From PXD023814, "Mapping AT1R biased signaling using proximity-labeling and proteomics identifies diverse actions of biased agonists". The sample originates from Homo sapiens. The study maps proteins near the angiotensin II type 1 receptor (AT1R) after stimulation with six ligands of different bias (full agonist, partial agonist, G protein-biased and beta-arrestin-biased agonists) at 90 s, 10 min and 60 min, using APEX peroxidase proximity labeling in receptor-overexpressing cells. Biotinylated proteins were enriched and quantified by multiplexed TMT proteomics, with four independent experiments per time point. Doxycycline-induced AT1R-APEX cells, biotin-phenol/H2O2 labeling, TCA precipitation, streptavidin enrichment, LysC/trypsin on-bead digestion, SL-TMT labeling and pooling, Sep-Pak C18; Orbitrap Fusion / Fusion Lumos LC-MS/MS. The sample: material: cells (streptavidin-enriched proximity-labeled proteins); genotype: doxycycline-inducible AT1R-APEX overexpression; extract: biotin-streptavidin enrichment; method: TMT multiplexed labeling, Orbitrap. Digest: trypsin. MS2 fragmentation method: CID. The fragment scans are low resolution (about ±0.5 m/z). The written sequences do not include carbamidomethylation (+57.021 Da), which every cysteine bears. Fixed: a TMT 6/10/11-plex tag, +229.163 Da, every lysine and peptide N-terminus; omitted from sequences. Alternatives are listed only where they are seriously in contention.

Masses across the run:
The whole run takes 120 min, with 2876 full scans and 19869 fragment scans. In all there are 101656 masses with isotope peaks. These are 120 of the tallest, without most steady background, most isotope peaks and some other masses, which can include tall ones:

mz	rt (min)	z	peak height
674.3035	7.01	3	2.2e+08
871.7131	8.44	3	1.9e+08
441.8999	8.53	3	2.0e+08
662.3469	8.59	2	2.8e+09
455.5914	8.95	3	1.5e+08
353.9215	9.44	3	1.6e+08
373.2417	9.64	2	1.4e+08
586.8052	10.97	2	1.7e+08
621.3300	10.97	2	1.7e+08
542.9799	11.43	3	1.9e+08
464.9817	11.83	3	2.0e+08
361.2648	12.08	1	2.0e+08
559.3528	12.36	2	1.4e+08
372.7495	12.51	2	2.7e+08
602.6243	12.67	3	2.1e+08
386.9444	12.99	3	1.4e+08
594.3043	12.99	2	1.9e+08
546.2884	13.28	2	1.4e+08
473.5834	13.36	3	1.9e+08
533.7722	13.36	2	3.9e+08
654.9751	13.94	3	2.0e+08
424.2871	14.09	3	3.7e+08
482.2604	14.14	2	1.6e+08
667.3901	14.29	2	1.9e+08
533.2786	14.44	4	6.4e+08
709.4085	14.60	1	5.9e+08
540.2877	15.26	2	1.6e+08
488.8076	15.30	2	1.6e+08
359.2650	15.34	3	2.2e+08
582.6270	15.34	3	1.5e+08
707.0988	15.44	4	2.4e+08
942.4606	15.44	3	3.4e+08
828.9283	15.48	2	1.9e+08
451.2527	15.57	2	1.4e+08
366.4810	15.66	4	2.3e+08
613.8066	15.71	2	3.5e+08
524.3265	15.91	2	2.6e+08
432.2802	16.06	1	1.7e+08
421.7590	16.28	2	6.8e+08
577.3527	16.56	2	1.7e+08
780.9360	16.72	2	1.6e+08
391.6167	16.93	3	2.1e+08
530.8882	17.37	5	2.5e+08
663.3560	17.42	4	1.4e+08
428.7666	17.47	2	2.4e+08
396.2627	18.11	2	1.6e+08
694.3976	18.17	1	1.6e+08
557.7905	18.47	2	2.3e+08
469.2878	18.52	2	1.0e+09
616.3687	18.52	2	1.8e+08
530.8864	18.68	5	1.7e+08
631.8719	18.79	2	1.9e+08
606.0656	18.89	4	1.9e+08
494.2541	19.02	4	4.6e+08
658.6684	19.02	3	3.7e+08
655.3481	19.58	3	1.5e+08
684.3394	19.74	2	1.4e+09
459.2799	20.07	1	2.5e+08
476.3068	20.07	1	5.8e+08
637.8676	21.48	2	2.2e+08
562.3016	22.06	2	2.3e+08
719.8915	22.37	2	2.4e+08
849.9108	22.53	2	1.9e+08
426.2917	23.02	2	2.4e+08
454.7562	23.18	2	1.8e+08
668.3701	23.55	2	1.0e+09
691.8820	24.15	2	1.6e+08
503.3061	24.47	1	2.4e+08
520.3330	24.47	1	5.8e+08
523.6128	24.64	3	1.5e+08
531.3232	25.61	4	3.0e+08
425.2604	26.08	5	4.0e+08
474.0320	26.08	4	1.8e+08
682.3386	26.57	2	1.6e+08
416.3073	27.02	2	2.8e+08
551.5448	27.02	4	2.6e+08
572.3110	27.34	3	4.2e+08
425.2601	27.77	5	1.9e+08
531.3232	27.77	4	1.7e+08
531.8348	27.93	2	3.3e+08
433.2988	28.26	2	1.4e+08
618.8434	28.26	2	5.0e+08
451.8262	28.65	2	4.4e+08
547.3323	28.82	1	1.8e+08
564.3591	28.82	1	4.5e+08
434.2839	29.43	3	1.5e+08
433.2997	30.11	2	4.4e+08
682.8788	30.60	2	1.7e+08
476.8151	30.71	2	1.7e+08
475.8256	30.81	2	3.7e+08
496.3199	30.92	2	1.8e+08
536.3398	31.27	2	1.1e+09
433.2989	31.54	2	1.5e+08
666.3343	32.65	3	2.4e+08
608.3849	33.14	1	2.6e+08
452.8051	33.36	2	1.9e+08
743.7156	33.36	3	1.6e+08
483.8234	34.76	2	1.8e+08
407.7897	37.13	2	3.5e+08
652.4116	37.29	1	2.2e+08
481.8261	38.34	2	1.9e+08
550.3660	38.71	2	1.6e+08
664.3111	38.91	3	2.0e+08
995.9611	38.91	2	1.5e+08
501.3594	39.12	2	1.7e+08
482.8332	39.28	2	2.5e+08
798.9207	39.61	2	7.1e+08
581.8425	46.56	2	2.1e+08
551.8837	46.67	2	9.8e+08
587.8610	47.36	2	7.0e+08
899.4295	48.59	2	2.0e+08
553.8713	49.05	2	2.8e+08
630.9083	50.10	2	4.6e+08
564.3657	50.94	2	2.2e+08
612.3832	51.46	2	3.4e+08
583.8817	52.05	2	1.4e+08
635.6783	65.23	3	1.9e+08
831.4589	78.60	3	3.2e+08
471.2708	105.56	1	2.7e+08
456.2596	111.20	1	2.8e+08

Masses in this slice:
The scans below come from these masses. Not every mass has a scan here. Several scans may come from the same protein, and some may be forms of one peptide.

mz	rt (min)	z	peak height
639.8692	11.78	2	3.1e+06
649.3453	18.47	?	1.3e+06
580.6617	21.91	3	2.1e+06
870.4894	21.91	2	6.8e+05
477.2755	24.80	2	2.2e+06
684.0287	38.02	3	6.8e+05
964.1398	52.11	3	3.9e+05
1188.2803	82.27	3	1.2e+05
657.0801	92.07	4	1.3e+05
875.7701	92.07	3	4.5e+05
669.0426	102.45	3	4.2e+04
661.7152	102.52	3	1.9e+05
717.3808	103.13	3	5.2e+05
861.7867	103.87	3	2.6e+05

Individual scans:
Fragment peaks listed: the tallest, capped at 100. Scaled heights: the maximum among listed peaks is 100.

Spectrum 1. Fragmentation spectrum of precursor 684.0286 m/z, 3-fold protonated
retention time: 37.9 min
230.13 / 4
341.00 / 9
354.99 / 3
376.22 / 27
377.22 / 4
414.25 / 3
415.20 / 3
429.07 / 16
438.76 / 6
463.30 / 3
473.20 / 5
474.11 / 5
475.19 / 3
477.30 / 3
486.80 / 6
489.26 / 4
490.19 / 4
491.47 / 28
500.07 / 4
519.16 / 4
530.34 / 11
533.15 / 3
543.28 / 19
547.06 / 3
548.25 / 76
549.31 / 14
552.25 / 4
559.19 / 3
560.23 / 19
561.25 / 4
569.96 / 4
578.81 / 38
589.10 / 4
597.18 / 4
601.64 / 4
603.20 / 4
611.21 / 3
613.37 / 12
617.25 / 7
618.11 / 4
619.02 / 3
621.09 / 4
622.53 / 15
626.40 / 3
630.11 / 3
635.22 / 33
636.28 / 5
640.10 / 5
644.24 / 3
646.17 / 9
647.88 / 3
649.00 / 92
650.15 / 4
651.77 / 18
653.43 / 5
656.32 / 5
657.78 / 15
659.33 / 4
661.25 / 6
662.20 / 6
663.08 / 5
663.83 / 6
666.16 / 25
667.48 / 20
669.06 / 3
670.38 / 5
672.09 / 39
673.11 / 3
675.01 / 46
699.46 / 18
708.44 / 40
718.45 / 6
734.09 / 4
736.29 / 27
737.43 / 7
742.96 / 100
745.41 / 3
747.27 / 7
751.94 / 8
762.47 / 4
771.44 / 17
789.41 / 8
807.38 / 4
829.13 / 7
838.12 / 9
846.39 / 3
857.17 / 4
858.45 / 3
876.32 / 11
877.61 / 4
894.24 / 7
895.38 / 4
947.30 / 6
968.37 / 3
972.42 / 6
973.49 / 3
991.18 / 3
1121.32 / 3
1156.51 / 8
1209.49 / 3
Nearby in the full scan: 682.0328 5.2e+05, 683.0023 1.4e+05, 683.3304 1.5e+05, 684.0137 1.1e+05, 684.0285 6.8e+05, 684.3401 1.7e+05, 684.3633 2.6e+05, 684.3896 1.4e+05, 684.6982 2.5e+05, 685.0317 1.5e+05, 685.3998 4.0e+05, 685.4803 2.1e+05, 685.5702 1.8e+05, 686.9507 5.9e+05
Candidate: DSQPSLDLASATSGDK (99%)
Source protein: WD repeat-containing protein 44 (WDR44, Q5JSH3)
Assignments:
- 376.22: y1
- 377.22: y1 13C
- 491.47: y2
- 530.34: y3-H2O
- 543.28: b8++ or b3-NH3
- 548.25: y3
- 549.31: y3 13C
- 560.23: b3
- 561.25: b3 13C
- 578.81: b9++
- 613.37: b10-H2O++
- 622.53: b10++
- 635.22: y4
- 636.28: y4 13C
- 649.00: b11-H2O++
- 657.78: b11++
- 699.46: b12-H2O++
- 708.44: b12++
- 736.29: y5
- 737.43: y5 13C
- 742.96: b13-H2O++
- 751.94: b13++
- 771.44: b14-H2O++
- 789.41: y6-H2O
- 807.38: y6
- 838.12: b15++
- 876.32: y7-H2O
- 972.42: b7
- 973.49: b7 13C
- 1156.51: b9

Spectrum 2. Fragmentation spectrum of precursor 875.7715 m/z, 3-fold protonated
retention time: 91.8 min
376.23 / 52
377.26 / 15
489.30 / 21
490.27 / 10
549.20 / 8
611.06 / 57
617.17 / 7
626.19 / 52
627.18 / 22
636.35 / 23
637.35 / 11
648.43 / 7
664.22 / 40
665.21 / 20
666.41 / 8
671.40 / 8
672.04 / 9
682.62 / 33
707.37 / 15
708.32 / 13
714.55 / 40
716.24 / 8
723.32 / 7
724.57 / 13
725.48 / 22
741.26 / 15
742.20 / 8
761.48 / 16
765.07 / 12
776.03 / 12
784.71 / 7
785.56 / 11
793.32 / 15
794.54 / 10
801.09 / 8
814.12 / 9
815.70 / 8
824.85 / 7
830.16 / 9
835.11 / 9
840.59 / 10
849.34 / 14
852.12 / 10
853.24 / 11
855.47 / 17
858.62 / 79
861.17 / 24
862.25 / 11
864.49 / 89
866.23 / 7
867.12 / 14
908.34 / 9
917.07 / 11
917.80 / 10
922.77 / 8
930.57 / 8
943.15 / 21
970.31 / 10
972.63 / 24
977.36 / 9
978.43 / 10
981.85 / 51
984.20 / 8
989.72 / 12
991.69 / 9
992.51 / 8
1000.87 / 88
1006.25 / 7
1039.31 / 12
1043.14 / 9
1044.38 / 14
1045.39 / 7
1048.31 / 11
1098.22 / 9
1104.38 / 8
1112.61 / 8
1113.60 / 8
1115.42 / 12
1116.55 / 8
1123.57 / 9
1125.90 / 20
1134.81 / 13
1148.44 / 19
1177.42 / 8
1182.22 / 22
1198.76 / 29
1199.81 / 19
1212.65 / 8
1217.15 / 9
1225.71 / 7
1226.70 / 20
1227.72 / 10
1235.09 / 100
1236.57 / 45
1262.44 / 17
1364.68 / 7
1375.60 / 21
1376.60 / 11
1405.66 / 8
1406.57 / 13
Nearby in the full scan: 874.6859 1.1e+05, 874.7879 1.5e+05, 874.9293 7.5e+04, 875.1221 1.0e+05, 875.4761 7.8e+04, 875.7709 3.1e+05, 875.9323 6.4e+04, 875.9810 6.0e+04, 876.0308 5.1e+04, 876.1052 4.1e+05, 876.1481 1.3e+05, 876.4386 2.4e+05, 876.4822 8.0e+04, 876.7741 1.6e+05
Candidate: TAFDEAIAELDTLNEDSYK with a sodium ion in place of a proton (+21.982 Da) (unlocalised) (90%)
Source protein: 14-3-3 protein theta (YWHAQ, P27348)
Assignments:
- 376.23: y1
- 377.26: y1 13C
- 549.20: b3
- 611.06: y8++
- 626.19: y3
- 627.18: y3 13C
- 664.22: b4
- 665.21: b4 13C
- 723.32: y4-H2O
- 741.26: y4
- 742.20: y4 13C
- 793.32: b5
- 824.85: y12++
- 858.62: b14-H2O++
- 864.49: b6
- 917.07: y14++
- 943.15: b15++
- 977.36: b7
- 981.85: y15++
- 1000.87: b16++
- 1006.25: y6
- 1039.31: y16++
- 1048.31: b8
- 1112.61: y17++
- 1177.42: b9
- 1405.66: b11

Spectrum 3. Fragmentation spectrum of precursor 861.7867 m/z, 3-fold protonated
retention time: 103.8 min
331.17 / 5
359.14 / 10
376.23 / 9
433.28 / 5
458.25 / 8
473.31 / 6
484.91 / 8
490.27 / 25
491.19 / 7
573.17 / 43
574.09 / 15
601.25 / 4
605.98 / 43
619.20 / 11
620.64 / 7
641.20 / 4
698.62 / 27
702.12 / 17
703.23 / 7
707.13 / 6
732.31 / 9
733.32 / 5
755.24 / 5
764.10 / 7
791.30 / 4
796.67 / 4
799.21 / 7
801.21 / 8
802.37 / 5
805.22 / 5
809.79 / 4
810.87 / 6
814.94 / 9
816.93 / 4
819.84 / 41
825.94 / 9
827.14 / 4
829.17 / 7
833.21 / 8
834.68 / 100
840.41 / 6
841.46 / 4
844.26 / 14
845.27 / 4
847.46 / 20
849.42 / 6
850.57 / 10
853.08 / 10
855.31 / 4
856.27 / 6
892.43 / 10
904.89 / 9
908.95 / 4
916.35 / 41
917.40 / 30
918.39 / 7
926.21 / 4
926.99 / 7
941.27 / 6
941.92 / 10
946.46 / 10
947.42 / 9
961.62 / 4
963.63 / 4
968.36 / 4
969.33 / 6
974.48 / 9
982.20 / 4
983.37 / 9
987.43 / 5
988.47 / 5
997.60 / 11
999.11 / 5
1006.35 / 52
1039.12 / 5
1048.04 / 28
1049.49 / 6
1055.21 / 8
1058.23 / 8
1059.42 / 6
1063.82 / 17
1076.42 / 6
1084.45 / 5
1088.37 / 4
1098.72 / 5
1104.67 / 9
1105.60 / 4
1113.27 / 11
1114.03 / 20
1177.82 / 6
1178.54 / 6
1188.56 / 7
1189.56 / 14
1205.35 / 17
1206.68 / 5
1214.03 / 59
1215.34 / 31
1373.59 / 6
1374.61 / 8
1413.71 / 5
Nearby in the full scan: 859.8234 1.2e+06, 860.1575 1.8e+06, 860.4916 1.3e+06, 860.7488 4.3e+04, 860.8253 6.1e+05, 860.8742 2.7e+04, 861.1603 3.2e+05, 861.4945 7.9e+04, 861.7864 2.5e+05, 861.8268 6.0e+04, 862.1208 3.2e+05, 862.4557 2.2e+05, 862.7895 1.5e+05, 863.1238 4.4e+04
Candidate: EVDEVDAALSDLEITLEGGK + a sodium ion in place of a proton (+21.982 Da) (site open) (90%)
Source protein: Fermitin family homolog 2 (FERMT2, Q96AC1)
Assignments:
- 331.17: a1
- 359.14: b1
- 376.23: y1
- 433.28: y2
- 458.25: b2
- 490.27: y3
- 491.19: y3 13C
- 573.17: b3
- 574.09: b3 13C
- 601.25: y4-H2O
- 605.98: y9++
- 619.20: y4
- 702.12: b4
- 703.23: b4 13C
- 732.31: y5
- 733.32: y5 13C
- 819.84: b13++
- 825.94: y14-NH3++ or y14-H2O++
- 834.68: y14++
- 892.43: y15++
- 916.35: b6
- 917.40: b6 13C
- 941.92: y16++
- 946.46: y7
- 969.33: b7-H2O
- 983.37: b16++
- 987.43: b7
- 1006.35: y17++
- 1063.82: y18++
- 1104.67: b19++
- 1113.27: y19++
- 1373.59: b11

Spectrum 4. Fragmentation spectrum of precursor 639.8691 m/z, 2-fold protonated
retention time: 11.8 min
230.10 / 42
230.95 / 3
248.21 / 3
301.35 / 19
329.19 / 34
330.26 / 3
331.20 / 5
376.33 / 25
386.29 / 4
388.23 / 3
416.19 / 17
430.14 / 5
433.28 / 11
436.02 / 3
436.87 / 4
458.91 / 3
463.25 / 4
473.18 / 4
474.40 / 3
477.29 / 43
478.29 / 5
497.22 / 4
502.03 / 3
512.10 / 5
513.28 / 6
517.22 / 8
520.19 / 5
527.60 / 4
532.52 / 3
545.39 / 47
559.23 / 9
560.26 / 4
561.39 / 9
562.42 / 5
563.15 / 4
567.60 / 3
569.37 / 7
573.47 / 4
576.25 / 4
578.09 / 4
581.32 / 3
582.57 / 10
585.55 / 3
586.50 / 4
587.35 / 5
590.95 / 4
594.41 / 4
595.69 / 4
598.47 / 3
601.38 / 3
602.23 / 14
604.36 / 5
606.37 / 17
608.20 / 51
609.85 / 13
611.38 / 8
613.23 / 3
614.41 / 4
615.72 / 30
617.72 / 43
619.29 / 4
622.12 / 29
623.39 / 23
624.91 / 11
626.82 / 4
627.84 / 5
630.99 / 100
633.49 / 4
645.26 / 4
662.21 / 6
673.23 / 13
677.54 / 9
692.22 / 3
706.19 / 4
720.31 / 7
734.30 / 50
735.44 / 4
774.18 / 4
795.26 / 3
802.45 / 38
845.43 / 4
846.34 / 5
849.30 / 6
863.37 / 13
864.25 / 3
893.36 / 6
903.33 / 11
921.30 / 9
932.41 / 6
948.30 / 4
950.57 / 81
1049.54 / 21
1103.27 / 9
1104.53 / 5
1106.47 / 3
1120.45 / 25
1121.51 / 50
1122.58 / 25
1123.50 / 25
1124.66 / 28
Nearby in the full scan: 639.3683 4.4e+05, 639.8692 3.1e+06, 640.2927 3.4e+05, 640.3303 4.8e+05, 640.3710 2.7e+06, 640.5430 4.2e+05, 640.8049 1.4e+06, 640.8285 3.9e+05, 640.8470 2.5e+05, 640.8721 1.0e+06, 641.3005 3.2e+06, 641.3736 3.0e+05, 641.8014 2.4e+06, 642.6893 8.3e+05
Candidate: VSEGAETK (99%)
Source protein: Glutamate-rich protein 5 (ERICH5, Q6P6B1)
Assignments:
- 301.35: a1
- 329.19: b1
- 376.33: y1
- 388.23: a2
- 416.19: b2
- 477.29: y2
- 478.29: y2 13C
- 517.22: a3
- 545.39: b3
- 602.23: b4
- 606.37: y3
- 630.99: precursor-H2O++
- 673.23: b5
- 677.54: y4
- 734.30: y5
- 735.44: y5 13C
- 802.45: b6
- 845.43: y6-H2O
- 863.37: y6
- 864.25: y6 13C
- 903.33: b7
- 932.41: y7-H2O
- 950.57: y7

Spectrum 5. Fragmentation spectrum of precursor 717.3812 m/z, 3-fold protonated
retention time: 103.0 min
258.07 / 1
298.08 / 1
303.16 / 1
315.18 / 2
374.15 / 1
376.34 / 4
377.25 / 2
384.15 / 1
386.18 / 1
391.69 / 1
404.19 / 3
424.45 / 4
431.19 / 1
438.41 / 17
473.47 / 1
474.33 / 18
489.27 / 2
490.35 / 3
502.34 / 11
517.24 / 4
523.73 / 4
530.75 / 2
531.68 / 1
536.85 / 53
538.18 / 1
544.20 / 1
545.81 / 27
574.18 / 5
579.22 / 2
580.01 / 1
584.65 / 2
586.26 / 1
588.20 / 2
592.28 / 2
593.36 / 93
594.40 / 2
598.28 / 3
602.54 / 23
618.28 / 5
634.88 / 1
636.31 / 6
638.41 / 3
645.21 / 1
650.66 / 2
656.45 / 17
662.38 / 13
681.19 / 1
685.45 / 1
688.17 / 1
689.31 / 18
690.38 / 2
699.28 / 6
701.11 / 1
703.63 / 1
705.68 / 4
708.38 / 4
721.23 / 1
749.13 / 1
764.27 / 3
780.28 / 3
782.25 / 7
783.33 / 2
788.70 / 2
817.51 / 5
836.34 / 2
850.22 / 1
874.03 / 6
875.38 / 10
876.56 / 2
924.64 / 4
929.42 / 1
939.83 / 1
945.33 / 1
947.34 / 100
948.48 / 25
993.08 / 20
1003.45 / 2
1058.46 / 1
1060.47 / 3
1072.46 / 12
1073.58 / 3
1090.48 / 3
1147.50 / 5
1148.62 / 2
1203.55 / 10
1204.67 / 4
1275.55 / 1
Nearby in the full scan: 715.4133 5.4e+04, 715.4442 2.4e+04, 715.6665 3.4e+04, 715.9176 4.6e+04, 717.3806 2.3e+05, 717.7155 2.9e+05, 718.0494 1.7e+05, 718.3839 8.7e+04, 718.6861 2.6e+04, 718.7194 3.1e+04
Candidate: FIQAWQSLPEFGITHF (99%)
Source protein: Fermitin family homolog 2 (FERMT2, Q96AC1)
Assignments:
- 404.19: y3
- 438.41: b5++
- 474.33: y8++
- 490.35: b2
- 502.34: b6++
- 517.24: y4
- 536.85: b7-H2O++
- 545.81: b7++
- 593.36: b8-H2O++
- 602.54: b8++
- 618.28: b3
- 638.41: y11++
- 689.31: b4
- 690.38: b4 13C
- 817.51: b12++
- 874.03: b13++
- 875.38: b5
- 876.56: b5 13C
- 924.64: b14++
- 947.34: y8
- 948.48: y8 13C
- 993.08: b15++
- 1003.45: b6
- 1060.47: y9
- 1072.46: b7-H2O
- 1073.58: b7-H2O 13C
- 1090.48: b7
- 1147.50: y10
- 1148.62: y10 13C
- 1203.55: b8
- 1204.67: b8 13C

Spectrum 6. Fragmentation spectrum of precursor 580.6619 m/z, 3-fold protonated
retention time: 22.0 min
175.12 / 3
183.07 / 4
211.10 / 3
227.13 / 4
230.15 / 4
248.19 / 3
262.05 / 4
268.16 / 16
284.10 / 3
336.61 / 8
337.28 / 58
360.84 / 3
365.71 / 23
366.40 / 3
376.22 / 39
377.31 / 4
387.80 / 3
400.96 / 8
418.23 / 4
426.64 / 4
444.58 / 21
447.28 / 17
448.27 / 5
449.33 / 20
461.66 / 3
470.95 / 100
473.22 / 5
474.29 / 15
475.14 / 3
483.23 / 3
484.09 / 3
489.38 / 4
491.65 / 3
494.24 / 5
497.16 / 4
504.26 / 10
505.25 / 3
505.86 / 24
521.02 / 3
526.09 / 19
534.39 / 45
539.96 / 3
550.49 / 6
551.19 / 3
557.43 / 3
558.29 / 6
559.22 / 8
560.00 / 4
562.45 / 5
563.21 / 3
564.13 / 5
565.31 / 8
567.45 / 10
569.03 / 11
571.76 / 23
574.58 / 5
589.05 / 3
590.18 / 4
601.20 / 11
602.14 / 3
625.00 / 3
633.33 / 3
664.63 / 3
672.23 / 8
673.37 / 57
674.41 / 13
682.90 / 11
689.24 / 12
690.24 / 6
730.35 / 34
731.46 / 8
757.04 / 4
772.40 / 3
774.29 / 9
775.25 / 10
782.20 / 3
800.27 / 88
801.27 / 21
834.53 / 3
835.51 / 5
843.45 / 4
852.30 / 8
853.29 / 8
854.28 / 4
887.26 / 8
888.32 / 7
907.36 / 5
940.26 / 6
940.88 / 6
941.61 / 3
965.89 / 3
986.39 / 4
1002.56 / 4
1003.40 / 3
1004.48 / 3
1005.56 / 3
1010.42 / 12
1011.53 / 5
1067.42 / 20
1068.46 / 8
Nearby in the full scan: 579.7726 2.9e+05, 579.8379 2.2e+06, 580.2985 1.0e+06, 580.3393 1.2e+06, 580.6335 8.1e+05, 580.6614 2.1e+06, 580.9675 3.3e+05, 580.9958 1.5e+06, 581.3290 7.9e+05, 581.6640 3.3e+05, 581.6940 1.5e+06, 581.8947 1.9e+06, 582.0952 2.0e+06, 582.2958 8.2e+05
Candidate: GNAEAQPLGPEAK (99%)
Source protein: Glutamate-rich protein 5 (ERICH5, Q6P6B1)
Assignments:
- 337.28: y4++
- 365.71: y5++
- 376.22: y1
- 377.31: y1 13C
- 447.28: y2
- 448.27: y2 13C
- 449.33: b7++
- 470.95: y7++
- 505.86: b8++
- 534.39: b9++
- 558.29: y3-H2O
- 559.22: y3-NH3
- 601.20: b4
- 602.14: b4 13C
- 672.23: b5
- 673.37: y4
- 674.41: y4 13C
- 682.90: b12++
- 730.35: y5
- 731.46: y5 13C
- 800.27: b6
- 801.27: b6 13C
- 843.45: y6
- 1010.42: b8
- 1011.53: b8 13C
- 1067.42: b9

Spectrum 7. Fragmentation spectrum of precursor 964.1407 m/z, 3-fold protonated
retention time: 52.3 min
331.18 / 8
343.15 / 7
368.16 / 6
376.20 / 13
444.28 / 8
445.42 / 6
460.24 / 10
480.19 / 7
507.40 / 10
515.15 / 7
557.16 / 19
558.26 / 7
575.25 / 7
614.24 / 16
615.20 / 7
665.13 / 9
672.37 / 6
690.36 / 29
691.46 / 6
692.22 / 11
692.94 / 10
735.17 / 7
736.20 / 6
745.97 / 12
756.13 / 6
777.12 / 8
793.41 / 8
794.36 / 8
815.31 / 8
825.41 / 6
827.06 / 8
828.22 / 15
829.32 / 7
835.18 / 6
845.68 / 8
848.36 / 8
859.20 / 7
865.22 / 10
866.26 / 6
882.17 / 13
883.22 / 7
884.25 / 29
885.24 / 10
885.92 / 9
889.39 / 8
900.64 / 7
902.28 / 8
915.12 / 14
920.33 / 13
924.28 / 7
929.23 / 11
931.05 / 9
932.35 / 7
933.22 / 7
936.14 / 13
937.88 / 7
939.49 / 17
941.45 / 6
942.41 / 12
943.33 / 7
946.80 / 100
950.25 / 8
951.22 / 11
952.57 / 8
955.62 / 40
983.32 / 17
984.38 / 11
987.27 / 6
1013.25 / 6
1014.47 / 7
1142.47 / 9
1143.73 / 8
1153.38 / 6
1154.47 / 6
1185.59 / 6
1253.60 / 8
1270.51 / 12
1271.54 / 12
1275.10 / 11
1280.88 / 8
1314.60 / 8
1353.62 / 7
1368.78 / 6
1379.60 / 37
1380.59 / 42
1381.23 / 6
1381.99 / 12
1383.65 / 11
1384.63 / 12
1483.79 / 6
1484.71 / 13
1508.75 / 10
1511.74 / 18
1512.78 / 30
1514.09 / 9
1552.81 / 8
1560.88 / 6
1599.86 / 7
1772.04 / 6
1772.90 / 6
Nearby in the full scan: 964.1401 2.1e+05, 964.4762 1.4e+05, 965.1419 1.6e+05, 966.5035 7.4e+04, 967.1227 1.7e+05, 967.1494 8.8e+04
Candidate: TPEGPGNMEQIQPEGIVGSMEHPAR (99%)
Source protein: Glutamate-rich protein 5 (ERICH5, Q6P6B1)
Assignments:
- 331.18: b1
- 343.15: y3
- 480.19: y4
- 557.16: b3
- 558.26: b3 13C
- 614.24: b4
- 615.20: b4 13C
- 690.36: y13++
- 692.22: b11++
- 865.22: b7-NH3
- 884.25: y8
- 885.24: y8 13C
- 939.49: y17++
- 983.32: y9
- 984.38: y9 13C
- 1013.25: b8
- 1142.47: b9
- 1153.38: y11
- 1270.51: b10
- 1271.54: b10 13C
- 1275.10: b22++
- 1280.88: y24++
- 1314.60: b23-NH3++ or b23-H2O++
- 1379.60: y13
- 1383.65: b11
- 1384.63: b11 13C
- 1511.74: b12

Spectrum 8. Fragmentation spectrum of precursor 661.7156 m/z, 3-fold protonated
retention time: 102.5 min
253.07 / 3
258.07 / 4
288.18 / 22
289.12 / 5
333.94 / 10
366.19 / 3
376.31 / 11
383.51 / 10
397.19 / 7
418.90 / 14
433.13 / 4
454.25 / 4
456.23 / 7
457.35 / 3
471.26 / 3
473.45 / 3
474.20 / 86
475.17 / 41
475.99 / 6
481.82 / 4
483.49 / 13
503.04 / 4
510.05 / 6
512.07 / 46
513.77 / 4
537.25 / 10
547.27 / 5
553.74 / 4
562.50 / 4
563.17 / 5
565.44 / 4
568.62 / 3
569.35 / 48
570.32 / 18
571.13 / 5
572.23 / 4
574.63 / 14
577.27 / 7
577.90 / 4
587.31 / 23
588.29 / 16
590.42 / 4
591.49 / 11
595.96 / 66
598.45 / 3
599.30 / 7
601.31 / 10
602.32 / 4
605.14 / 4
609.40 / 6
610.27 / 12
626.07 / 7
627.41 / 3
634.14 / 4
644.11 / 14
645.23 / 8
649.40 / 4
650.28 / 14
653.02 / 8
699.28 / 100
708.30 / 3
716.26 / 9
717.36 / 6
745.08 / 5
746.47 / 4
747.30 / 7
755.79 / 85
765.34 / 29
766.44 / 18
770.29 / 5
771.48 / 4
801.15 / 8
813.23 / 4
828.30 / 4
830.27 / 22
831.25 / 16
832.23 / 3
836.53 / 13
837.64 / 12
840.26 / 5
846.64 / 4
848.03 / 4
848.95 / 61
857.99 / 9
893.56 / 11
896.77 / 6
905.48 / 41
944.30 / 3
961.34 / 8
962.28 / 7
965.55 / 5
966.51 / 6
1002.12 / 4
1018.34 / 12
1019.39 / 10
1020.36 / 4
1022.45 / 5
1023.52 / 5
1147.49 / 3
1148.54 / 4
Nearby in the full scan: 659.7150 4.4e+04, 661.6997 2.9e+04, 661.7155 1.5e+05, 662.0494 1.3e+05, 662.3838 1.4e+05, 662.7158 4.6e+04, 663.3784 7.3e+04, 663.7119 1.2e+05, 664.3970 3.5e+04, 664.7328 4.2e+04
Candidate: LLIPVAEGMNEIWLR (99%)
Source protein: Fermitin family homolog 2 (FERMT2, Q96AC1)
Assignments:
- 288.18: y2
- 418.90: b6++
- 474.20: y3
- 483.49: b7++
- 512.07: b8++
- 569.35: b3
- 574.63: y9++
- 587.31: y4
- 610.27: y10++
- 650.28: y11-H2O++
- 699.28: b11++ or y5-NH3
- 716.26: y5
- 765.34: b5
- 766.44: b5 13C
- 830.27: y6
- 836.53: b6
- 848.95: b13++
- 905.48: b14++
- 961.34: y7
- 965.55: b7
- 1018.34: y8
- 1147.49: y9

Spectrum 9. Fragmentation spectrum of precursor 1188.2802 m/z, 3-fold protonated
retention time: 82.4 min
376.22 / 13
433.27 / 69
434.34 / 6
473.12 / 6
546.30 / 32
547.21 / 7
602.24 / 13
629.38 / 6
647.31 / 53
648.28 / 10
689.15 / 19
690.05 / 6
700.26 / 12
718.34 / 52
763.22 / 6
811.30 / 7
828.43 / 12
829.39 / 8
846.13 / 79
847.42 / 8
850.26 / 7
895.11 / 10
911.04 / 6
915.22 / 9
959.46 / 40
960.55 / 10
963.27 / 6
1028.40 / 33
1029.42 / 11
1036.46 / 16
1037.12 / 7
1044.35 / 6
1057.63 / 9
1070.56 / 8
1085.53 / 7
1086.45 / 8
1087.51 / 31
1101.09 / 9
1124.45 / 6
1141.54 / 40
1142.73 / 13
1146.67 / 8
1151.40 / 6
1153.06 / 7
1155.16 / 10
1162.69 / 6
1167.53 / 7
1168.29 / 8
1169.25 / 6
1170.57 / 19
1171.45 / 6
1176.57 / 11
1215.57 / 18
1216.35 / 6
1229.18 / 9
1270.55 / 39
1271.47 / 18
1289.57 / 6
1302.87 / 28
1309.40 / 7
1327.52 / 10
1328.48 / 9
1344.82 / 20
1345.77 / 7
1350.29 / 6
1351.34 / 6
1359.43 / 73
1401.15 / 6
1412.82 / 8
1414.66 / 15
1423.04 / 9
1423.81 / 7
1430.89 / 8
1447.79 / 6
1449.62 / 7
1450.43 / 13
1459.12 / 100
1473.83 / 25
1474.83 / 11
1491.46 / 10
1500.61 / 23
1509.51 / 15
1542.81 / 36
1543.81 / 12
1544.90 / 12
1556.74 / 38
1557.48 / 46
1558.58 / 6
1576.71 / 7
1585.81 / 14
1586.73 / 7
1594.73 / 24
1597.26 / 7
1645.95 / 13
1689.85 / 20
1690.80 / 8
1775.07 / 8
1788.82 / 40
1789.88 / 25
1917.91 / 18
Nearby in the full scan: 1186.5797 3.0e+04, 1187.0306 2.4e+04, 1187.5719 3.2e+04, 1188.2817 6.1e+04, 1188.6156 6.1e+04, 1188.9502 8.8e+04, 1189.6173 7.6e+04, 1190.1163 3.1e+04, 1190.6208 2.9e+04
Candidate: ENESPEILEGSQFVETAEEQQLQATLGK (99%)
Source protein: Glutamate-rich protein 5 (ERICH5, Q6P6B1)
Assignments:
- 376.22: y1
- 433.27: y2
- 434.34: y2 13C
- 473.12: b2
- 546.30: y3
- 547.21: y3 13C
- 602.24: b3
- 629.38: y4-H2O
- 647.31: y4
- 648.28: y4 13C
- 689.15: b4
- 690.05: b4 13C
- 718.34: y5
- 828.43: y6-H2O
- 829.39: y6-H2O 13C
- 895.11: b14++
- 915.22: b6
- 959.46: y7 or b15++
- 1028.40: b7
- 1029.42: b7 13C
- 1036.46: b17-H2O++
- 1070.56: y8-NH3
- 1087.51: y8
- 1101.09: b18-H2O++
- 1124.45: b8-NH3
- 1141.54: b8
- 1142.73: b8 13C
- 1215.57: y9
- 1270.55: b9
- 1271.47: b9 13C
- 1302.87: b21++
- 1327.52: b10
- 1328.48: b10 13C
- 1344.82: y10
- 1345.77: y10 13C
- 1350.29: b22-H2O++
- 1359.43: b22++
- 1414.66: b11
- 1423.04: b23++
- 1449.62: b24-H2O++
- 1459.12: b24++
- 1473.83: y11
- 1474.83: y11 13C
- 1509.51: b25++
- 1542.81: b12
- 1543.81: b12 13C
- 1544.90: y12
- 1556.74: b26-H2O++
- 1645.95: y13
- 1689.85: b13
- 1690.80: b13 13C
- 1775.07: y14
- 1788.82: b14
- 1789.88: b14 13C
- 1917.91: b15

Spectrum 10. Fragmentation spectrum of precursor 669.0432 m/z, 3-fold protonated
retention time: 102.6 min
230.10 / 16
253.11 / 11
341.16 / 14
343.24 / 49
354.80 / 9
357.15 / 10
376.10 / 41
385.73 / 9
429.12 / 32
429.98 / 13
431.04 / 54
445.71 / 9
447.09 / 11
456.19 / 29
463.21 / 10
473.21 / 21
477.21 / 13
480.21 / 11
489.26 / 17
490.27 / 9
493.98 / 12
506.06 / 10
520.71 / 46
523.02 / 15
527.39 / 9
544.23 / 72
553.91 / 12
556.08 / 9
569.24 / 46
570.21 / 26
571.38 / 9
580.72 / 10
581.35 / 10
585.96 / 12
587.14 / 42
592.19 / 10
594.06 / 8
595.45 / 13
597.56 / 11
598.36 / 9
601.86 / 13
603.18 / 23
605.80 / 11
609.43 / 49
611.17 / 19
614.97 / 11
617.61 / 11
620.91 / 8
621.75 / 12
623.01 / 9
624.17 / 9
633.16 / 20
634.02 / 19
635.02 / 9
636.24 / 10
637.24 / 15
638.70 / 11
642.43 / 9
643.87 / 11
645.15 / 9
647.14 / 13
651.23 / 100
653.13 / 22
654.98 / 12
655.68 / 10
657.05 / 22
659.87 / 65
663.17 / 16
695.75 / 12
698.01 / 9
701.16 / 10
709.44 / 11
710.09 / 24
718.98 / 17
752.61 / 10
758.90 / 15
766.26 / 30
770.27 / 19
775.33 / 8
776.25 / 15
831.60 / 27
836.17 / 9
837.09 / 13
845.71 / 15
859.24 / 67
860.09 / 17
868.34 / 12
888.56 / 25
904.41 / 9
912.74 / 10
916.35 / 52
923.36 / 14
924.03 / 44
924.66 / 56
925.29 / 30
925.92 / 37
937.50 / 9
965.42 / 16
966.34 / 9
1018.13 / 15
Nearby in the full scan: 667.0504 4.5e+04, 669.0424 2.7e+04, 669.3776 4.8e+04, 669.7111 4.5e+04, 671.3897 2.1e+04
Relative to scan 8, the neutral mass is about 21.98 Da heavier. Shared peaks include scan 8's b3, b7 and y4. Moved by the same mass, divided by the ion's charge: that scan's b14++ to 916.35, y10++ to 620.91.
Candidate: LLIPVAEGMNEIWLR and a sodium ion in place of a proton (+21.982 Da), position not fixed by the fragments (90%)
Source protein: Fermitin family homolog 2 (FERMT2, Q96AC1)
Assignments:
- 343.24: b1
- 456.19: b2 or y3-H2O
- 520.71: y8++
- 569.24: b3
- 587.14: y4
- 620.91: y10++
- 663.17: precursor-H2O+++
- 718.98: y12++
- 766.26: b12++ or y13-H2O++
- 775.33: y13++
- 859.24: b13++
- 916.35: b14++
- 965.42: b7
- 966.34: b7 13C

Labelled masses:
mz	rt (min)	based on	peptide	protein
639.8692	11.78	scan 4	VSEGAETK	ERICH5
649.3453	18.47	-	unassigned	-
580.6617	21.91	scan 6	GNAEAQPLGPEAK	ERICH5
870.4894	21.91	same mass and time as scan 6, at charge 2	GNAEAQPLGPEAK	ERICH5
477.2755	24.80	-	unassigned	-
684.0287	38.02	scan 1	DSQPSLDLASATSGDK	WDR44
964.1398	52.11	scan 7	TPEGPGNMEQIQPEGIVGSMEHPAR	ERICH5
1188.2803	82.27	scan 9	ENESPEILEGSQFVETAEEQQLQATLGK	ERICH5
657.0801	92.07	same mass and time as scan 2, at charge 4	TAFDEAIAELDTLNEDSYK plus a sodium ion in place of a proton (+21.982 Da), site not determined	YWHAQ
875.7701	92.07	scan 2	TAFDEAIAELDTLNEDSYK with a sodium ion in place of a proton (+21.982 Da); the site is not settled	YWHAQ
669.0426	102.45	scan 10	LLIPVAEGMNEIWLR with a sodium ion in place of a proton (+21.982 Da); the site is not settled	FERMT2
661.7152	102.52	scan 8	LLIPVAEGMNEIWLR	FERMT2
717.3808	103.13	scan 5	FIQAWQSLPEFGITHF	FERMT2
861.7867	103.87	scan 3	EVDEVDAALSDLEITLEGGK, carrying a sodium ion in place of a proton (+21.982 Da) at an undetermined site	FERMT2

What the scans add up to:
- Scans 3, 5, 8 and 10: 3 peptides of Fermitin family homolog 2 (FERMT2, Q96AC1). These scans cover residues 342-361, 443-457 and 558-573 of its 680 residues.
- Scans 4, 6, 7 and 9: 4 peptides of Glutamate-rich protein 5 (ERICH5, Q6P6B1). These scans cover residues 145-157, 224-251, 289-313 and 353-360 of its 374 residues.